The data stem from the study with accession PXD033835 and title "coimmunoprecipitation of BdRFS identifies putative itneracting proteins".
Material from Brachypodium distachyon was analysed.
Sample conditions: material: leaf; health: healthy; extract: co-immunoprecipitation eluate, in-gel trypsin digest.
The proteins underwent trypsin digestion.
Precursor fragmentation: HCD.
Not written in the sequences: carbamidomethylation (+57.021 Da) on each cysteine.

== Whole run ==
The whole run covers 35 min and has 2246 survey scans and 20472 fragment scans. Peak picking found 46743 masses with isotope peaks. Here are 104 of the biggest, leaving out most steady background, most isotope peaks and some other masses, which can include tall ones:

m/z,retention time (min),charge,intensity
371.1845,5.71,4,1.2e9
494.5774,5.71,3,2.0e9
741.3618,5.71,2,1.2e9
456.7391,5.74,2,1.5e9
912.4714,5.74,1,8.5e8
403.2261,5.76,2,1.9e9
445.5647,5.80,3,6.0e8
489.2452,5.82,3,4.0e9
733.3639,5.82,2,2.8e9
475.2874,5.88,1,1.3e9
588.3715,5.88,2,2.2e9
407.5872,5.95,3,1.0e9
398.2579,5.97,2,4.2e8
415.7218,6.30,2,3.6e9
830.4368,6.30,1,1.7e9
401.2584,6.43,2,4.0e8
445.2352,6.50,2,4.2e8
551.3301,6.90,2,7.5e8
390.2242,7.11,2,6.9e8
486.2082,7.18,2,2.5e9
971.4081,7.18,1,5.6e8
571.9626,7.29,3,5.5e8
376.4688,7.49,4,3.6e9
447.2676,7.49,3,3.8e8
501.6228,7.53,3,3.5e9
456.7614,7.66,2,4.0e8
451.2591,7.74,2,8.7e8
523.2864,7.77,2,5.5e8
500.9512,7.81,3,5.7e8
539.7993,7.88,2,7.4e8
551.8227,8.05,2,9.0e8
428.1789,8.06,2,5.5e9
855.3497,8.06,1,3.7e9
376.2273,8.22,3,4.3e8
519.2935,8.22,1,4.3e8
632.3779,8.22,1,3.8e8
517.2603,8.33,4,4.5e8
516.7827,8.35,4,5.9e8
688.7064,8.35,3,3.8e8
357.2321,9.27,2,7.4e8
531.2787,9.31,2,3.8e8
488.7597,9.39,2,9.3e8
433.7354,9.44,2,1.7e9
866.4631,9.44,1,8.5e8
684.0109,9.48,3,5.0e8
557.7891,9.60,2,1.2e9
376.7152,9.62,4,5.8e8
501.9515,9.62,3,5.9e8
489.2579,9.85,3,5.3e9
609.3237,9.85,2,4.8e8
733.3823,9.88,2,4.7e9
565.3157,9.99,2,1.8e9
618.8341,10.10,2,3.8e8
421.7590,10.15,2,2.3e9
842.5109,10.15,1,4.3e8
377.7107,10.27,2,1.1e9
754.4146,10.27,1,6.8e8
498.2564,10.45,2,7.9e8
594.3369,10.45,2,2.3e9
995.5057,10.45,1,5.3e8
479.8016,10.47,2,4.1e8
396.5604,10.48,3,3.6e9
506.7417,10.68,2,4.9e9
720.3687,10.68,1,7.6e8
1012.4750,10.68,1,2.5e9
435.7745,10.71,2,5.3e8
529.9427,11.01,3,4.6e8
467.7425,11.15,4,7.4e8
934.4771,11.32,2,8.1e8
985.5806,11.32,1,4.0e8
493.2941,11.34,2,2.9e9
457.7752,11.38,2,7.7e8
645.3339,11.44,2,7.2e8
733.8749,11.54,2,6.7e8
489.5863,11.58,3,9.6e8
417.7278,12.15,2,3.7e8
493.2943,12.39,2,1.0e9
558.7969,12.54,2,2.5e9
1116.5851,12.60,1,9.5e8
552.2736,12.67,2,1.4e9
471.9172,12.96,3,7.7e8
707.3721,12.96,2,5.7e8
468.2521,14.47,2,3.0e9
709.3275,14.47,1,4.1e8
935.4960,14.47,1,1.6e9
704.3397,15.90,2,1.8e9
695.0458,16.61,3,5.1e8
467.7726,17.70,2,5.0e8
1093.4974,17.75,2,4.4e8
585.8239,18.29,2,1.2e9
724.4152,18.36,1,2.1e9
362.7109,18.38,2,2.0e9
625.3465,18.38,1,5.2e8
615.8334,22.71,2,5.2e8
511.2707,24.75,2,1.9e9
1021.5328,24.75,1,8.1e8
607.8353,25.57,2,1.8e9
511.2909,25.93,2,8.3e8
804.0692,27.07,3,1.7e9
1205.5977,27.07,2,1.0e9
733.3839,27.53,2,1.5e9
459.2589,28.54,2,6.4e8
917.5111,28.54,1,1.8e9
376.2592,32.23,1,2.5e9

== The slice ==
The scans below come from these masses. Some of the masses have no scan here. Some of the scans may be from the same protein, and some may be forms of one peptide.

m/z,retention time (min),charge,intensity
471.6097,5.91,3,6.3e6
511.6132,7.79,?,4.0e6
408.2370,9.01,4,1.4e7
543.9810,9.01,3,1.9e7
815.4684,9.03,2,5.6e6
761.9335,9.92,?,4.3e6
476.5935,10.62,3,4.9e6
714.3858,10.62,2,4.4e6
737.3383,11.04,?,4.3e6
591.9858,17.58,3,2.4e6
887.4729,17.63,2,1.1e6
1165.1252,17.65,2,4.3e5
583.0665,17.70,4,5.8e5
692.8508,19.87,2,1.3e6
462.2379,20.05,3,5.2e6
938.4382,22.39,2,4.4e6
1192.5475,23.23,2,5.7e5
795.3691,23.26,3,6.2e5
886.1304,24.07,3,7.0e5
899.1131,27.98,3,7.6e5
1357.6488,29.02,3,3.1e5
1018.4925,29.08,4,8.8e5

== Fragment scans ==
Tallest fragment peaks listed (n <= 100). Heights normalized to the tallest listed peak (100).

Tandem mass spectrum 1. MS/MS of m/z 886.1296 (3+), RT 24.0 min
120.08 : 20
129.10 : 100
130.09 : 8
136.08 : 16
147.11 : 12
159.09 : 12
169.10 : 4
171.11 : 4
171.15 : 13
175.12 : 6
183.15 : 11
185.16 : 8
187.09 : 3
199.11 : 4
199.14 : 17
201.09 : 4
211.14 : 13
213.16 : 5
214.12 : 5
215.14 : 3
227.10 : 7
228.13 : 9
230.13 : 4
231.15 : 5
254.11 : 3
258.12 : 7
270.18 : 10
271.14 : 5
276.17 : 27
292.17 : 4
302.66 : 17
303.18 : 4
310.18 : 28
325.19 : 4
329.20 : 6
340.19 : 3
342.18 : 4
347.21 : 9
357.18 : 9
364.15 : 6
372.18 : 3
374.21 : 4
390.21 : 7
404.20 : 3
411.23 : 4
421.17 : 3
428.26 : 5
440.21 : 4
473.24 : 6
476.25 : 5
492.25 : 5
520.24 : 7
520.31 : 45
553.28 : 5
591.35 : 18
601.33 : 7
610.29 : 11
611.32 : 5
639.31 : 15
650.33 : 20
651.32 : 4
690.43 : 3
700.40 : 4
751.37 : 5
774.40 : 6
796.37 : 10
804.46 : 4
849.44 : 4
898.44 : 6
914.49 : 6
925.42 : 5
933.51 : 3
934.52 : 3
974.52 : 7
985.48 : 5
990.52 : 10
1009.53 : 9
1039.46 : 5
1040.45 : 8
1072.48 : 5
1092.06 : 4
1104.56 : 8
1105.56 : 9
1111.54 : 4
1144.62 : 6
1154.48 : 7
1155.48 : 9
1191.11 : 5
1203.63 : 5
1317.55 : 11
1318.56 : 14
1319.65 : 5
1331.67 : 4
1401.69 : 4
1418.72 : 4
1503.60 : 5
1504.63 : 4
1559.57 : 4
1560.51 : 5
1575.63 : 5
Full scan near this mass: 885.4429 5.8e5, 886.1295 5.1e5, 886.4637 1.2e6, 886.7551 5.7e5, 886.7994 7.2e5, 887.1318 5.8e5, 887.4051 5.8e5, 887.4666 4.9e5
Assigned peaks:
y1-H2O 129.10
y4 520.31
y2 310.18
b2 276.17
F immonium 120.08
y5 591.35
Y immonium 136.08
b5 639.31
y1 147.11
y9 990.52
y18^2 1009.53
b3 347.21
y10 iso1 1105.56
y1-NH3 130.09
y10 1104.56
int. PIFDK 601.33
int. PIFD 473.24
int. AEY 364.15
b3-H2O 329.20
y21^2 1191.11
b4 476.25
b10-H2O^2 611.32
int. VNG 271.14
y11 1203.63
y2-H2O 292.17
int. PIFDKV 700.40
b9 1111.54
y12-NH3^2 651.32
y7 804.46
int. YPI 374.21
b7 849.44
y6 690.43
y8 iso1 934.52
y8 933.51
Leading candidate: FKAEYPIFDKVDVNGENVAPIYK - confident, 99%
Source protein: Glutathione peroxidase (LOC100829599, I1ICD3)
Another precursor seems to contribute: VVAWYDNEWGYSQR/2 at m/z 886.90, with y1 175.12, b2 199.14, b3 270.18, y2 303.18, y3 390.21, y6 796.37, y8 1039.46, y9 1154.48, y10 1317.55

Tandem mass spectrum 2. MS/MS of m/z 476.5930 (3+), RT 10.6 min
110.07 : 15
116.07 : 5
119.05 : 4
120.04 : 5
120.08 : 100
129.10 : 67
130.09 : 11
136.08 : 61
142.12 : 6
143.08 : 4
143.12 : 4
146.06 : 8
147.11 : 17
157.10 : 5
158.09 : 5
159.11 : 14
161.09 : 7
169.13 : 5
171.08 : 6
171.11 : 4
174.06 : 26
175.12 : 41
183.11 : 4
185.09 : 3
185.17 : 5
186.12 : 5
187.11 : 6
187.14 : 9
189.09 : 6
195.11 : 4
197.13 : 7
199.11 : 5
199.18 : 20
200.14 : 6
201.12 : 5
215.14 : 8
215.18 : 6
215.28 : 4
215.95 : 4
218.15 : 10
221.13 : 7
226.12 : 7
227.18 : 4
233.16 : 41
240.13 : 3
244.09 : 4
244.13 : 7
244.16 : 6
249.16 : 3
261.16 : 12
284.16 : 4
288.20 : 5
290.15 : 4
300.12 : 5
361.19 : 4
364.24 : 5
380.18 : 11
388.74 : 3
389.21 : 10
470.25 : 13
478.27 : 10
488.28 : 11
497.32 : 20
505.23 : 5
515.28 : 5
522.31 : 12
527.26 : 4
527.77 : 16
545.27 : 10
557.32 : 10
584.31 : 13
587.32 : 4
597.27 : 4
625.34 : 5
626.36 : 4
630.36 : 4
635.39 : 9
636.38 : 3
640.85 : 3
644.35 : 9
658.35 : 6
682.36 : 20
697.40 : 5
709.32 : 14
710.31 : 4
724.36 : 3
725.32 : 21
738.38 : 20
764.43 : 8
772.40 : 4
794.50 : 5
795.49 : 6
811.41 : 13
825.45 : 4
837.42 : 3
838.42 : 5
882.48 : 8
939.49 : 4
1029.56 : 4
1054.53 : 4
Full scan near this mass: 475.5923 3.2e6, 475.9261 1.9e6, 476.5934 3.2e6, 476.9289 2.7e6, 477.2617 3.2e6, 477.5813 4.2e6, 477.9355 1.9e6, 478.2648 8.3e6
Assigned peaks:
F immonium 120.08
y1 175.12
a2 233.16
y6 682.36
y9^2 527.77
H immonium 110.07
y10^2 584.31
y7 811.41
y8^2 470.25
b2 261.16
y4 488.28
y3 389.21
y5 625.34
y1-NH3 158.09
y9 1054.53
y8 939.49
y2 290.15
y3^2 195.11
y11^2 640.85
Leading candidate: FLIDKEGHVVDR - confident, 99%
Source protein: Glutathione peroxidase (LOC100829599, I1ICD3)

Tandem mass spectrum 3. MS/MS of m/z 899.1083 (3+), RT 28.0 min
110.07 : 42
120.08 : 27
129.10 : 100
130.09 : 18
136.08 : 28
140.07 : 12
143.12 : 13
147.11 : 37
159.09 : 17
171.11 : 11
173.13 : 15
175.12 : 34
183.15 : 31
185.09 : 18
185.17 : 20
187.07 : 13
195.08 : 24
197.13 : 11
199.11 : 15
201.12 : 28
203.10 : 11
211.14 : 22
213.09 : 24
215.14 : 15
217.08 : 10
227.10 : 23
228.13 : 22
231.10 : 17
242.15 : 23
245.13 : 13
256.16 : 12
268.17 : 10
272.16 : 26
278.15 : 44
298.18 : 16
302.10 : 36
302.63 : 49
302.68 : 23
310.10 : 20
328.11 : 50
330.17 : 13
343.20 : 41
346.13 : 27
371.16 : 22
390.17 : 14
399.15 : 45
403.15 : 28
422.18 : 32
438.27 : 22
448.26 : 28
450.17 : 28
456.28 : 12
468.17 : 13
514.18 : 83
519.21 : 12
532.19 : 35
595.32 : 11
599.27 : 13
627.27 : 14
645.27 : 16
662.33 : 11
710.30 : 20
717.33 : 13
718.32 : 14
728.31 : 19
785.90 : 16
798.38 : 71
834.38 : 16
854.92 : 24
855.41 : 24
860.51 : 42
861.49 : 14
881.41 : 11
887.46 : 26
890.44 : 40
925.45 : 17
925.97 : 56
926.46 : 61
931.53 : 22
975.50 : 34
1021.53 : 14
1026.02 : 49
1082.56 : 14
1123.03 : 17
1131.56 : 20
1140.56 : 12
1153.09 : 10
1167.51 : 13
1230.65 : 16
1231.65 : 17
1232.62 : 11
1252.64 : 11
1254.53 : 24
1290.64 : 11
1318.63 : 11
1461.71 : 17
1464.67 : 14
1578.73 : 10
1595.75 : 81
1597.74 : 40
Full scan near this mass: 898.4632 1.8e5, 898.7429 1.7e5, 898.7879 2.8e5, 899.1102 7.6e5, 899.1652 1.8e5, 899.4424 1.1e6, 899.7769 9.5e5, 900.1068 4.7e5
Assigned peaks:
y1-H2O 129.10
b5-H2O 514.18
y14 1595.75
y14^2 798.38
y17^2 925.97
b3-H2O 328.11
y19^2 1026.02
b4-H2O 399.15
y2 278.15
int. TVAA 343.20
y16^2 890.44
y1 147.11
int. DAD 302.10
b5 532.19
y18^2 975.50
y4 448.26
int. TDAD 403.15
F immonium 120.08
b3 346.13
int. TVA 272.16
b2-H2O 213.09
y15^2 854.92
int. VAA 242.15
y21-NH3^2 1131.56
b7-H2O 728.31
y1-NH3 130.09
b2 231.10
b6 645.27
y20^2 1082.56
b6-H2O 627.27
int. DIT 330.17
int. AAL 256.16
y11 1252.64
a2 203.10
y5 595.32
y14-NH3 1578.73
Leading candidate: ETDADITVAALPMDEERATAFGLMK - confident, 99%
Source protein: Glucose-1-phosphate adenylyltransferase (LOC100832788, I1I399)

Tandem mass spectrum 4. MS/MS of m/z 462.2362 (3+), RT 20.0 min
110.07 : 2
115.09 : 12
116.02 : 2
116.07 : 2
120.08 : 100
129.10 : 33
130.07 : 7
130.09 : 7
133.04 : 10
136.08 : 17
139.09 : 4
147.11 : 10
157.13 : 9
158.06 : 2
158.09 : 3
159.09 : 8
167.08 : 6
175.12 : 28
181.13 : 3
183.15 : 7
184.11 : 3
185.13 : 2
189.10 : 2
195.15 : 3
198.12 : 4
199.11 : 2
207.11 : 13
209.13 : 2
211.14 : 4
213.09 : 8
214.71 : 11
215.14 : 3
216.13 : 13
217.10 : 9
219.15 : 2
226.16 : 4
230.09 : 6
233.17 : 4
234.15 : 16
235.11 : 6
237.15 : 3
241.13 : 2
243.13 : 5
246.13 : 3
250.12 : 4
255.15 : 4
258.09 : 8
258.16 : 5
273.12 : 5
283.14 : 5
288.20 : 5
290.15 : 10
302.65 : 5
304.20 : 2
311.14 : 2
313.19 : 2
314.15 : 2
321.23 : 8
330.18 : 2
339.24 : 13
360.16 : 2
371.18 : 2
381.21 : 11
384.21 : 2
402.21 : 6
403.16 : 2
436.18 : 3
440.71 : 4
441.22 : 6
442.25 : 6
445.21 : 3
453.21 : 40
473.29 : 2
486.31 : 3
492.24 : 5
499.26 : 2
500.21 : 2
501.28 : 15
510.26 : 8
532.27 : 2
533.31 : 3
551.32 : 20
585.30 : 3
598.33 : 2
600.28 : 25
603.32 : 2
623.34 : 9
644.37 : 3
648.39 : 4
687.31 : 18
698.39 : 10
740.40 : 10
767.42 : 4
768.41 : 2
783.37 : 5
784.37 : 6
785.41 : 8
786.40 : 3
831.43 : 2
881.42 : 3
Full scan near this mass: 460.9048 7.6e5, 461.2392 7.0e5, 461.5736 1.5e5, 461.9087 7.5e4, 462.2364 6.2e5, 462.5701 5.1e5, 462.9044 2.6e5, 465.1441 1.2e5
Assigned peaks:
F immonium 120.08
y3 453.21
y1 175.12
y4 600.28
b5 551.32
y5 687.31
Y immonium 136.08
b3 339.24
int. FS-CO 207.11
y2 290.15
b6 698.39
int. FS-H2O 217.10
b3-H2O 321.23
int. PD 213.09
int. PI-CO 183.15
int. FS 235.11
int. FY-CO 283.14
y2-NH3 273.12
int. PI 211.14
b2 226.16
y1-NH3 158.09
y3-NH3 436.18
b5-H2O 533.31
int. PDF 360.16
b2-NH3 209.13
b7-H2O^2 384.21
int. FY 311.14
Leading candidate: KPIPDFSFYDR - confident, 99%
Source protein: Glucose-1-phosphate adenylyltransferase (LOC100832788, I1I399)

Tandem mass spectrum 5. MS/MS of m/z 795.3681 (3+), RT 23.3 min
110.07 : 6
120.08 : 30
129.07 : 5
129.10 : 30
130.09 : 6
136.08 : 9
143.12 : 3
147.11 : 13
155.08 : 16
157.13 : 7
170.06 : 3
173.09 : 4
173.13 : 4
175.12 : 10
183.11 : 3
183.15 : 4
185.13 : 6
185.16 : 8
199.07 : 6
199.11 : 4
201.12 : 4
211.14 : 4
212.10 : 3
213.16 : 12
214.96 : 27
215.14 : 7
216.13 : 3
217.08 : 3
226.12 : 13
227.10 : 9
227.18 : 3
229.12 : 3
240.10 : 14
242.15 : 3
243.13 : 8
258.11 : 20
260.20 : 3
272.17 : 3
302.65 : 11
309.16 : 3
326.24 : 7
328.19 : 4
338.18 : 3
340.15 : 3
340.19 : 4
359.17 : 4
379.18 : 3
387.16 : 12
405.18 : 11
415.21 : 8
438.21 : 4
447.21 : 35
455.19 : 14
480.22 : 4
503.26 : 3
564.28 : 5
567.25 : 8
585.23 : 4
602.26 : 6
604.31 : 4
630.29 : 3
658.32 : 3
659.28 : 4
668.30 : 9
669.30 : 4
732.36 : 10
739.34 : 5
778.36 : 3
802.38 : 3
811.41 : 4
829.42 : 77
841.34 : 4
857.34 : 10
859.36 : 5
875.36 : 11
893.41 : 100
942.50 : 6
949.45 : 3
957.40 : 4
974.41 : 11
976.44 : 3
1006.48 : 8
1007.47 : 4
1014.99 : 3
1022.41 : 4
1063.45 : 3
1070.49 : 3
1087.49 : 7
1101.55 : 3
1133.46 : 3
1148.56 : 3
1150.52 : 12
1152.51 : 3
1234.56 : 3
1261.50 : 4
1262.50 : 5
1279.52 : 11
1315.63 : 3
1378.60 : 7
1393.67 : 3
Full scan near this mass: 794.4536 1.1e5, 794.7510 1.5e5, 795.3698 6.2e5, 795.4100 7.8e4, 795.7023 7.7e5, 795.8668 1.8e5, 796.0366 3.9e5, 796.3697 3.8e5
Assigned peaks:
y9 893.41
y9-CH4SO 829.42
y9^2 447.21
F immonium 120.08
b2 258.11
int. PGAND 455.19
b2-H2O 240.10
int. PGA 226.12
b3-H2O 387.16
b12 1279.52
b3 405.18
y1 175.12
y8-CH4SO 732.36
y6 668.30
y5 567.25
y9-CH4SO^2 415.21
b13 1378.60
int. PGANDF 602.26
y10-CH4SO 942.50
b12-NH3 1262.50
y7 739.34
b8 859.36
b12-H2O 1261.50
y6-CH4SO 604.31
y9-H2O^2 438.21
b8-H2O 841.34
y4 480.22
y3 379.18
b10 1063.45
y8-H2O 778.36
b6 630.29
y5-CH4SO 503.26
b11-NH3 1133.46
Leading candidate: EQFPGANDFGSEVIPGATSTGM(ox)R - confident, 99%
Source protein: Glucose-1-phosphate adenylyltransferase (LOC100832788, I1I399)

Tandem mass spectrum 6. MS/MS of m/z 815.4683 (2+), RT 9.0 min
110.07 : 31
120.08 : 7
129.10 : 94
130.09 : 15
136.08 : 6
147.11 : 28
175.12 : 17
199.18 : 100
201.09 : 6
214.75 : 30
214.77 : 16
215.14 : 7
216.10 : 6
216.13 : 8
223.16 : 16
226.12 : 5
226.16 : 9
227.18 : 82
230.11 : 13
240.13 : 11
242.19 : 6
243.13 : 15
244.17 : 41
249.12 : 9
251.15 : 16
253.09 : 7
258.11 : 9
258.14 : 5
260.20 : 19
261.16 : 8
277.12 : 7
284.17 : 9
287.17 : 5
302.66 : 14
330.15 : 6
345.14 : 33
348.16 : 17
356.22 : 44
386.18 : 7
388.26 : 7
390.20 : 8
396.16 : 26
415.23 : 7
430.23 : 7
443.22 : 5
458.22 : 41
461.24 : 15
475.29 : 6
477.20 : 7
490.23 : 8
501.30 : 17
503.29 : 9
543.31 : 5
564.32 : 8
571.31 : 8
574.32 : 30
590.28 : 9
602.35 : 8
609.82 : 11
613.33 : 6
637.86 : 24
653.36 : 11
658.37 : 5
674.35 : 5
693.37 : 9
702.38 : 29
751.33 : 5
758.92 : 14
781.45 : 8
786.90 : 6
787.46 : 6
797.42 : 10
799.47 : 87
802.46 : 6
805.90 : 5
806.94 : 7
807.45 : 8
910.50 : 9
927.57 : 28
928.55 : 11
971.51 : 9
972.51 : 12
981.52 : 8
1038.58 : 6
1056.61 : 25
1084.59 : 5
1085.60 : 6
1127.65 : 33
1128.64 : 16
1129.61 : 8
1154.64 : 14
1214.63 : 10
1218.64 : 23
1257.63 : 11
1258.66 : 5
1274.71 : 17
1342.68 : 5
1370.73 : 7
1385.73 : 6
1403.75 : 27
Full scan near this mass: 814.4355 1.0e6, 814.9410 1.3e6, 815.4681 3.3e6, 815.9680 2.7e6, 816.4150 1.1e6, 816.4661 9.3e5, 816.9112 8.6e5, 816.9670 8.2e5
Assigned peaks:
a2 199.18
y1-H2O 129.10
y7 799.47
b2 227.18
b3 356.22
y10 1127.65
b5 574.32
y12^2 702.38
y8 927.57
y1 147.11
y12 1403.75
b9 1056.61
y11^2 637.86
y2 260.20
int. EFA 348.16
y11 1274.71
y1-NH3 130.09
int. IE 243.13
int. IEFA 461.24
y13^2 758.92
int. EQ-CO 230.11
int. PKGEQL 653.36
int. EK-H2O 240.13
b8-H2O 910.50
y12-H2O^2 693.37
int. EF-CO 249.12
b4 503.29
int. KP 226.16
int. EQ 258.11
y7-H2O 781.45
int. IEF 390.20
y10^2 564.32
precursor-NH3^2 iso1 807.45
F immonium 120.08
int. IE-CO 215.14
int. EFAE 477.20
precursor-NH3^2 806.94
y3 388.26
int. EF 277.12
b12 1370.73
int. AE 201.09
b11-NH3^2 613.33
y12-H2O 1385.73
int. EFA-H2O 330.15
a4 475.29
y2-H2O 242.19
int. EK 258.14
int. KGEQ 443.22
Leading candidate: IIEFAEKPKGEQLK - confident, 99%
Source protein: Glucose-1-phosphate adenylyltransferase (LOC100832788, I1I399)

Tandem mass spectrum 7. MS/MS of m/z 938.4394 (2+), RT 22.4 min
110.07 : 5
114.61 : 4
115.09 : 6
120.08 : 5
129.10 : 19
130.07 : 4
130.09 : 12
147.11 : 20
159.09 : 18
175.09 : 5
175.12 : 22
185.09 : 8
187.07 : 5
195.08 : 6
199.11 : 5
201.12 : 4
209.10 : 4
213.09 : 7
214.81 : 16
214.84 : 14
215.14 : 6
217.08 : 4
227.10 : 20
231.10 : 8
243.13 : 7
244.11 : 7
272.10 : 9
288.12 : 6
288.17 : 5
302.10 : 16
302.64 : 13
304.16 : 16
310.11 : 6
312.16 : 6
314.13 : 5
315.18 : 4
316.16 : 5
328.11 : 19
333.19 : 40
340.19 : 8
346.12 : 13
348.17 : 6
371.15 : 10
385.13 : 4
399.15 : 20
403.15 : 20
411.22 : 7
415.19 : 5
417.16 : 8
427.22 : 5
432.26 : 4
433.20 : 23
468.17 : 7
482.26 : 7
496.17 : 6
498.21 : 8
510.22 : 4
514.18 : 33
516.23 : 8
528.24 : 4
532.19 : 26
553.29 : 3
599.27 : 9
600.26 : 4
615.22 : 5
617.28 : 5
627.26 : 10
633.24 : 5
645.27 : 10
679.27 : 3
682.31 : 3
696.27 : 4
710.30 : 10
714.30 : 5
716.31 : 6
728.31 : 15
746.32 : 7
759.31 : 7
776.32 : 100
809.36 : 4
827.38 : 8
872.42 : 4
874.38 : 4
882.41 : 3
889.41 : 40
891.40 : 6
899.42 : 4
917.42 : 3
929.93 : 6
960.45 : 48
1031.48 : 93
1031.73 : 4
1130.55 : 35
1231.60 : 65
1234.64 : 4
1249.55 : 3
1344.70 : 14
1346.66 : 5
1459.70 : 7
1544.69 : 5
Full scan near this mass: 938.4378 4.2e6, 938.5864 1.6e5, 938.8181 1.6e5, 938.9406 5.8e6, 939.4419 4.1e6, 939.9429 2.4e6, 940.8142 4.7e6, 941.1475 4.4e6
Relative to scan 3, this peptide measures about 819.44 Da lighter. The peaks in common include scan 3's b2, b3, b5 and b6. Moved by the same mass: scan 3's y11 to 433.20 (y3 here), y14 to 776.32 (y6 here).
Assigned peaks:
y6 776.32
y9 1031.48
y11 1231.60
y8 960.45
y7 889.41
y10 1130.55
b5-H2O 514.18
b5 532.19
y3 433.20
y1 175.12
b4-H2O 399.15
int. TDAD 403.15
b3-H2O 328.11
y2 304.16
int. DAD 302.10
b7-H2O 728.31
b3 346.12
b6-H2O 627.26
b6 645.27
b2 231.10
b4 417.16
b8-H2O 827.38
y13 1459.70
b2-H2O 213.09
b7 746.32
int. TDA 288.12
int. IT 215.14
y3-H2O 415.19
a6 617.28
int. DA 187.07
int. TV 201.12
int. TD 217.08
y5 679.27
Leading candidate: ETDADITVAALPMDEER - confident, 99%
Source protein: Glucose-1-phosphate adenylyltransferase (LOC100832788, I1I399)

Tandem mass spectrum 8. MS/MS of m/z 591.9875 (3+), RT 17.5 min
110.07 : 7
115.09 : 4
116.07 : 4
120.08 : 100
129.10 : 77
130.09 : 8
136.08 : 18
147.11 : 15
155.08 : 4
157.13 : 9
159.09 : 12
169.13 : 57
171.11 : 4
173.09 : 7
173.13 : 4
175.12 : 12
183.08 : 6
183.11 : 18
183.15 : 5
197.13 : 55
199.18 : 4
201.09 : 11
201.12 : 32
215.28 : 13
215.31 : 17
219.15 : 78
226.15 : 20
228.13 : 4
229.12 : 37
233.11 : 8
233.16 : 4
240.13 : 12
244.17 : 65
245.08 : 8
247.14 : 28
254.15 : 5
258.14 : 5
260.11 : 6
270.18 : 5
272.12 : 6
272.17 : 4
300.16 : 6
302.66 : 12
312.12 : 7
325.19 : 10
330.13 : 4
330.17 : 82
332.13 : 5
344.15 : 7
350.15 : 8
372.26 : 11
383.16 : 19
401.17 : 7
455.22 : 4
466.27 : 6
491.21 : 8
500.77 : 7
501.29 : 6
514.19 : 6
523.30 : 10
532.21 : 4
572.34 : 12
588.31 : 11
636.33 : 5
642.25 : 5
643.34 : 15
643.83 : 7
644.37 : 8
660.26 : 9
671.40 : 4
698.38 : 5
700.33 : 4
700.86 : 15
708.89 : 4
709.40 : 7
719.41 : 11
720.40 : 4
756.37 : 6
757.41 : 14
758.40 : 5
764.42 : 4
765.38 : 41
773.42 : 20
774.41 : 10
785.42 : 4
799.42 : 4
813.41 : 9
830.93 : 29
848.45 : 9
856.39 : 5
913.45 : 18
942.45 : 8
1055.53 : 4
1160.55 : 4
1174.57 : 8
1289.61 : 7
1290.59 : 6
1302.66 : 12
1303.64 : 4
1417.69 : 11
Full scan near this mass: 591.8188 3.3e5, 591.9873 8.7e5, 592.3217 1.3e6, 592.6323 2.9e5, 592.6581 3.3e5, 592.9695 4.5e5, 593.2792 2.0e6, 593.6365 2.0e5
Assigned peaks:
F immonium 120.08
a3 330.17
y1-H2O 129.10
y2 244.17
b2 229.12
a2 201.12
y14^2 830.93
y2-H2O 226.15
y13^2 773.42
y1 147.11
y5 572.34
y3 372.26
y6 719.41
y7 848.45
b7 813.41
y11^2 644.37
y1-NH3 130.09
b6 700.33
a7 785.42
b9 1055.53
y13-H2O^2 764.42
y12^2 708.89
Leading candidate: IDEEGRIIEFAEKPK - confident, 99%
Source protein: Glucose-1-phosphate adenylyltransferase (LOC100832788, I1I399)

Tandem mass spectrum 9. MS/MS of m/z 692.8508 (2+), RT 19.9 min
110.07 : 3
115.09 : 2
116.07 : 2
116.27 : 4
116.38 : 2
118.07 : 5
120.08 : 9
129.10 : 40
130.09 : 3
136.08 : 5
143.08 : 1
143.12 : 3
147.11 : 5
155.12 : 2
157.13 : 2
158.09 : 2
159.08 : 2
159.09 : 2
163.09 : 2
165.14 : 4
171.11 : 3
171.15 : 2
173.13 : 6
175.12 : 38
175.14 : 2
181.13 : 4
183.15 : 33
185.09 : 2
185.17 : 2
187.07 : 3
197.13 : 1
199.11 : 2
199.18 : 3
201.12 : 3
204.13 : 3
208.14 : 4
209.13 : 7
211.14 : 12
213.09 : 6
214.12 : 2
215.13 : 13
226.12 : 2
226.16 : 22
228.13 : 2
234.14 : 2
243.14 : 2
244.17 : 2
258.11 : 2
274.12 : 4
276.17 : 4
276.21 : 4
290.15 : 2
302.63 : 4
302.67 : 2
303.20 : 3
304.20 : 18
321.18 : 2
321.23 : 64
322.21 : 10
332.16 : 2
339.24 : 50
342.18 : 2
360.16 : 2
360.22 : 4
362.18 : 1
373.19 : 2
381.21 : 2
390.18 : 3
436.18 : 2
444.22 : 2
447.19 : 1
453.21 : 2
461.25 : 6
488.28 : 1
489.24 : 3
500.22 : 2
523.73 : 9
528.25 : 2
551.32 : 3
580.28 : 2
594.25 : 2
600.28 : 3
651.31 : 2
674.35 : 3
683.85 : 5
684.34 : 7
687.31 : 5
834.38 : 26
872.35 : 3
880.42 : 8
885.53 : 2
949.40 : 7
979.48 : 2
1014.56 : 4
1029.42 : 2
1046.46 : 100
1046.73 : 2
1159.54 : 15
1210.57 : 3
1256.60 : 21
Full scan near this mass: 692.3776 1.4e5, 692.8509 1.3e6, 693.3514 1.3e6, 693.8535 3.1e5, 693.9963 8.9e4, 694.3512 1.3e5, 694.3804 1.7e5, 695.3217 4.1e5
Same neutral mass as scan 4, at another charge and at about the same time. The peaks in common include scan 4's b2, b3, b5, y1, y2, y3, y4 and y5.
Assigned peaks:
y8 1046.46
b3-H2O 321.23
b3 339.24
y1 175.12
int. PI-CO 183.15
y6 834.38
b2 226.16
y10 1256.60
y9 1159.54
int. PI 211.14
y8^2 523.73
F immonium 120.08
precursor-NH3^2 684.34
y7 949.40
b2-NH3 209.13
int. PD 213.09
precursor-H2O^2 683.85
y5 687.31
Y immonium 136.08
b2-H2O 208.14
b10 1210.57
b5 551.32
y4 600.28
y1-NH3 158.09
y9^2 580.28
y8-NH3 1029.42
y3 453.21
int. PD-CO 185.09
int. PDF 360.16
y2 290.15
y3-NH3 436.18
int. PDFS 447.19
Leading candidate: KPIPDFSFYDR - confident, 99%
Source protein: Glucose-1-phosphate adenylyltransferase (LOC100832788, I1I399)

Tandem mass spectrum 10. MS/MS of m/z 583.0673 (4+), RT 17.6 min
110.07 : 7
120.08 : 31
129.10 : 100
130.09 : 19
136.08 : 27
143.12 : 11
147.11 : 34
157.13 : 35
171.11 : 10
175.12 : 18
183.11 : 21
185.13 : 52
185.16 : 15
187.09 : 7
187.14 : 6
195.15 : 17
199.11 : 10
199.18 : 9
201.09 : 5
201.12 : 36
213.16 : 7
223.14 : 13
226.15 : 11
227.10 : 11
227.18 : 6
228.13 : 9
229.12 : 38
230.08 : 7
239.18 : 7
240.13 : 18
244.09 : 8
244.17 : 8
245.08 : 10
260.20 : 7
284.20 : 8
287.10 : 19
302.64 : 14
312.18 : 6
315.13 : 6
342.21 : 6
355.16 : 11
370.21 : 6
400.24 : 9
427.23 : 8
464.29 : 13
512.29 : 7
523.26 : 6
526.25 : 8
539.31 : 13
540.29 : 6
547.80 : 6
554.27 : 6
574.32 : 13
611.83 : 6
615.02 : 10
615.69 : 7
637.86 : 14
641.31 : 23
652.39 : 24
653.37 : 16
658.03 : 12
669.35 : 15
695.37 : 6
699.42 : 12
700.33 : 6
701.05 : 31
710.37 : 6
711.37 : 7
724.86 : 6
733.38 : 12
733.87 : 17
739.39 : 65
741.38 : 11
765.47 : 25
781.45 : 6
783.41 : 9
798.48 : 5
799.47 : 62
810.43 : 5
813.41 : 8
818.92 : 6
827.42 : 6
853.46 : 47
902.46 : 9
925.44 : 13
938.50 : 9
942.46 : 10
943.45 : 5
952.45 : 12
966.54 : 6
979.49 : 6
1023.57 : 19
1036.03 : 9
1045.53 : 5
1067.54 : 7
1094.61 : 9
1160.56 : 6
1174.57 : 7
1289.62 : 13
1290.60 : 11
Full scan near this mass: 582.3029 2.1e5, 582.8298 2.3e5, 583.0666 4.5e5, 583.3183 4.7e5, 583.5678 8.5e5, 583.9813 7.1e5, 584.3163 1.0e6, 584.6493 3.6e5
Against scan 8, this peptide measures about 555.30 Da heavier. Recurring here: that scan's b2, b6, b7 and y1. Shifted by that mass: scan 8's y2 to 799.47 (y7 here).
Assigned peaks:
y1-H2O 129.10
y19^3 739.39
y7 799.47
b2 229.12
a2 201.12
y1 147.11
F immonium 120.08
y18^3 701.05
y1-NH3 130.09
y11^2 637.86
y5 574.32
y8^2 464.29
y17^3 658.03
y16^3 615.02
y7^2 400.24
b7 813.41
y2 260.20
int. GEQ 315.13
b6 700.33
Leading candidate: IDEEGRIIEFAEKPKGEQLK - confident, 99%
Source protein: Glucose-1-phosphate adenylyltransferase (LOC100832788, I1I399)

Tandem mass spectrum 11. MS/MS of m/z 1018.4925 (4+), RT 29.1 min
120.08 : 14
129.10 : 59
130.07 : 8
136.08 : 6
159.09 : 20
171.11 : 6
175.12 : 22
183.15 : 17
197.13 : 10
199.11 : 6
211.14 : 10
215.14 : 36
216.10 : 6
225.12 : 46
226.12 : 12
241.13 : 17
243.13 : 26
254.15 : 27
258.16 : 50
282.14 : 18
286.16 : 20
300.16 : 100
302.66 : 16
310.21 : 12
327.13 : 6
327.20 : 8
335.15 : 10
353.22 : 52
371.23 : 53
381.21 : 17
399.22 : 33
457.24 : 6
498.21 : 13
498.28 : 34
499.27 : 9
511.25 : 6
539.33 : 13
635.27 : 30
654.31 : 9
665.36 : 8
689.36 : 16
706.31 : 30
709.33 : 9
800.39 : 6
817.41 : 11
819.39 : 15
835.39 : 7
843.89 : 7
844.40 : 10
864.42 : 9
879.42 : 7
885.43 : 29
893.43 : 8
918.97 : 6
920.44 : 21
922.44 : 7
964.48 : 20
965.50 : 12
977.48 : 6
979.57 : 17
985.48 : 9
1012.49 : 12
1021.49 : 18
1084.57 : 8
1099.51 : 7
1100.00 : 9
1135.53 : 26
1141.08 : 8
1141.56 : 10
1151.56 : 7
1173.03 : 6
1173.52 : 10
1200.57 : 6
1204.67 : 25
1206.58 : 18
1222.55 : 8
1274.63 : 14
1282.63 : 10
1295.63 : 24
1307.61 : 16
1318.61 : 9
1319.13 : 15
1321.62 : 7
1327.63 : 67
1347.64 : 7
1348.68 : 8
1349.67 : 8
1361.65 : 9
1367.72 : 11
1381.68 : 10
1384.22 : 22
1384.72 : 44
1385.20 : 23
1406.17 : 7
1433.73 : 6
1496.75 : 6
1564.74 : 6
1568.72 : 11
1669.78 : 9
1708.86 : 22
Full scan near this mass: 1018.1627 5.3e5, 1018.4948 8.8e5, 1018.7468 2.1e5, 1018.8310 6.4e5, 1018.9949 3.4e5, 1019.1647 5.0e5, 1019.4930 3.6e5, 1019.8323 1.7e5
Assigned peaks:
y1 175.12
y9 964.48
W immonium 159.09
y7 689.36
F immonium 120.08
b20-NH3^2 1012.49
y8 817.41
y15^2 844.40
b16-NH3 1669.78
b19^2 985.48
y12 1361.65
b17^2 893.43
b16-NH3^2 835.39
b16^2 843.89
Y immonium 136.08
y8-NH3 800.39
Leading candidate: AYGSNIGGYKNEGFVEVLAAQQSPDNPNWFQGTADAVR - tentative, 60%
Source protein: Glucose-1-phosphate adenylyltransferase (LOC100832788, I1I399), if the peptide is right

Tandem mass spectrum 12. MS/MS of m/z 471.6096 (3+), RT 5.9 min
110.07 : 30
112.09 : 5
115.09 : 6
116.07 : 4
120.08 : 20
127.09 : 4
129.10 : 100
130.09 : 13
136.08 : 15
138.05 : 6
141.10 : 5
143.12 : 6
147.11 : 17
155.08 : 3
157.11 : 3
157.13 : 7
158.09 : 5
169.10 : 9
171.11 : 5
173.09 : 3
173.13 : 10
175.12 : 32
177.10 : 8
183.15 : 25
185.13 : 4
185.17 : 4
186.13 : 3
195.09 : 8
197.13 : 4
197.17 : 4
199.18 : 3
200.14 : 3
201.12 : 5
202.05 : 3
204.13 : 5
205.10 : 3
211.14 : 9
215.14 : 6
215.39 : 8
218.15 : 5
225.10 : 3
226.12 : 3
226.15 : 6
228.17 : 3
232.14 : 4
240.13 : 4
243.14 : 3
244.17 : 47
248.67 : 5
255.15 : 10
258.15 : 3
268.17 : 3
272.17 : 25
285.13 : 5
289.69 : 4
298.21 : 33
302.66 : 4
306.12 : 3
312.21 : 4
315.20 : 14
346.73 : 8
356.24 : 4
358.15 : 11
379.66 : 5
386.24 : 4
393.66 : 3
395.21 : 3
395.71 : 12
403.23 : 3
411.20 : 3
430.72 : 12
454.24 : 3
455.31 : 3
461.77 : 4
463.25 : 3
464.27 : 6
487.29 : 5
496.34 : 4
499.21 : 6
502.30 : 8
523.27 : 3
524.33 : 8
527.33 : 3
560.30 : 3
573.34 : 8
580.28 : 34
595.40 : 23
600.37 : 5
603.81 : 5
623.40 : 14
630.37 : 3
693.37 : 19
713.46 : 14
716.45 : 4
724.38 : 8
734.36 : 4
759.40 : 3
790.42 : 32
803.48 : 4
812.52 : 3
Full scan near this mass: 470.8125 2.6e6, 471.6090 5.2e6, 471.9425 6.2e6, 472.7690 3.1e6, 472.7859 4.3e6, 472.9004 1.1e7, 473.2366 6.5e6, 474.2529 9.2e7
Assigned peaks:
y5 580.28
y7 790.42
y1 175.12
a6 595.40
y6 693.37
Y immonium 136.08
b6 623.40
y7^2 395.71
b5 524.33
y1-NH3 158.09
R-NH3 immonium 112.09
b6^2 312.21
b3 356.24
a5 496.34
y1-H2O 157.11
y4 523.27
Leading candidate: RAKPAVPLGANYR - confident, 99%
Source protein: Glucose-1-phosphate adenylyltransferase (LOC100832788, I1I399)

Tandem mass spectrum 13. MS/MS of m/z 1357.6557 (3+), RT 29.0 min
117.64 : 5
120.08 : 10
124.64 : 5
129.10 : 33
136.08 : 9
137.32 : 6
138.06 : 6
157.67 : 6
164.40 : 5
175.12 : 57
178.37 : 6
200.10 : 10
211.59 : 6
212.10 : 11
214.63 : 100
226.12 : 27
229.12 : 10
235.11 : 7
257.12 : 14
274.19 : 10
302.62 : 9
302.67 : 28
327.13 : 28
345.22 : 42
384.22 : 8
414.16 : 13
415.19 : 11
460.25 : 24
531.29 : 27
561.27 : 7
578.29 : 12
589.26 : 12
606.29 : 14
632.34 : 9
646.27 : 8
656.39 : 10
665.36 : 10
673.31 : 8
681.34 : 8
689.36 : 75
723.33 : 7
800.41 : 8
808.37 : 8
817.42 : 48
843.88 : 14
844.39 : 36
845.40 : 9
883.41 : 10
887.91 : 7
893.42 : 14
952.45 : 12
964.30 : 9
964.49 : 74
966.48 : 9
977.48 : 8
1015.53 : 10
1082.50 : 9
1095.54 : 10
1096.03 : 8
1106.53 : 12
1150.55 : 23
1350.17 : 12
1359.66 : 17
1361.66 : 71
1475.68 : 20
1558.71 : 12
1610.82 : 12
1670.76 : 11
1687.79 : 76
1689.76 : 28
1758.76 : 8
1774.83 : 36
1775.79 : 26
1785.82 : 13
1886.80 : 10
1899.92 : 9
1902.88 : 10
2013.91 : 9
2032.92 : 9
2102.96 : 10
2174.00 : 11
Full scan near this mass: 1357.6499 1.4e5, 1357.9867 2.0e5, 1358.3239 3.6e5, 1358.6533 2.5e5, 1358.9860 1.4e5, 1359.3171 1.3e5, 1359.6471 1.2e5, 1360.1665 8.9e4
Assigned peaks:
y15 1687.79
y7 689.36
y9 964.49
y12 1361.66
y1 175.12
y8 817.42
y3 345.22
y15^2 844.39
y16 1774.83
int. PDN 327.13
y5 531.29
y4 460.25
y10 1150.55
y13 1475.68
b16^2 843.88
b6 606.29
b17^2 893.42
int. QQ 257.12
b17 1785.82
int. SPDN 414.16
b6-NH3 589.26
a6 578.29
y15-NH3 1670.76
int. AQQS 415.19
int. NP 212.10
y17 1902.88
int. VE 229.12
int. AQ 200.10
F immonium 120.08
y2 274.19
b9 883.41
Y immonium 136.08
y18-NH3 2013.91
y6 632.34
y12^2 681.34
b7-NH3 646.27
int. PNWFQ 673.31
y8-NH3 800.41
y16^2 887.91
b2 235.11
Leading candidate: AYGSNIGGYKNEGFVEVLAAQQSPDNPNWFQGTADAVR - confident, 99%
Source protein: Glucose-1-phosphate adenylyltransferase (LOC100832788, I1I399)

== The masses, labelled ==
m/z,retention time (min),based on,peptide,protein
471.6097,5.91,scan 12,RAKPAVPLGANYR,Glucose-1-phosphate adenylyltransferase (I1I399)
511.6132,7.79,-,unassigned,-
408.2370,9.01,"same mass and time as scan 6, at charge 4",IIEFAEKPKGEQLK,Glucose-1-phosphate adenylyltransferase (I1I399)
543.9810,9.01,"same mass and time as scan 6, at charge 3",IIEFAEKPKGEQLK,Glucose-1-phosphate adenylyltransferase (I1I399)
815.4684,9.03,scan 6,IIEFAEKPKGEQLK,Glucose-1-phosphate adenylyltransferase (I1I399)
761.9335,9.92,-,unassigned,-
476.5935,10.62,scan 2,FLIDKEGHVVDR,Glutathione peroxidase (I1ICD3)
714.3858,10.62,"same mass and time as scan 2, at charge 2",FLIDKEGHVVDR,Glutathione peroxidase (I1ICD3)
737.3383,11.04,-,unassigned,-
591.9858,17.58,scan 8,IDEEGRIIEFAEKPK,Glucose-1-phosphate adenylyltransferase (I1I399)
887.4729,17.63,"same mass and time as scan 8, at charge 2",IDEEGRIIEFAEKPK,Glucose-1-phosphate adenylyltransferase (I1I399)
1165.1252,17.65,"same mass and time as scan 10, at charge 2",IDEEGRIIEFAEKPKGEQLK,Glucose-1-phosphate adenylyltransferase (I1I399)
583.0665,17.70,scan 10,IDEEGRIIEFAEKPKGEQLK,Glucose-1-phosphate adenylyltransferase (I1I399)
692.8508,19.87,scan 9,KPIPDFSFYDR,Glucose-1-phosphate adenylyltransferase (I1I399)
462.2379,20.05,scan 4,KPIPDFSFYDR,Glucose-1-phosphate adenylyltransferase (I1I399)
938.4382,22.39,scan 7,ETDADITVAALPMDEER,Glucose-1-phosphate adenylyltransferase (I1I399)
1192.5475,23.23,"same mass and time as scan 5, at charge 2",EQFPGANDFGSEVIPGATSTGM(ox)R,Glucose-1-phosphate adenylyltransferase (I1I399)
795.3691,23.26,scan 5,EQFPGANDFGSEVIPGATSTGM(ox)R,Glucose-1-phosphate adenylyltransferase (I1I399)
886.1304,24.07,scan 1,FKAEYPIFDKVDVNGENVAPIYK,Glutathione peroxidase (I1ICD3)
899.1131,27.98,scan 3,ETDADITVAALPMDEERATAFGLMK,Glucose-1-phosphate adenylyltransferase (I1I399)
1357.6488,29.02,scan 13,AYGSNIGGYKNEGFVEVLAAQQSPDNPNWFQGTADAVR,Glucose-1-phosphate adenylyltransferase (I1I399)
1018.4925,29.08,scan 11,AYGSNIGGYKNEGFVEVLAAQQSPDNPNWFQGTADAVR (uncertain),"Glucose-1-phosphate adenylyltransferase (I1I399), if the peptide is right"

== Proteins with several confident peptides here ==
- Scans 1 and 2: 2 peptides of Glutathione peroxidase (LOC100829599, I1ICD3). These scans cover residues 165-187 and 208-219 of its 240 residues.
- Scans 3, 4, 5, 6, 7, 8, 9, 10, 12 and 13: 9 peptides of Glucose-1-phosphate adenylyltransferase (LOC100832788, I1I399). These scans cover residues 107-119, 154-191, 227-271, 312-334 and 363-373 of its 517 residues. Scan 11 may belong here too.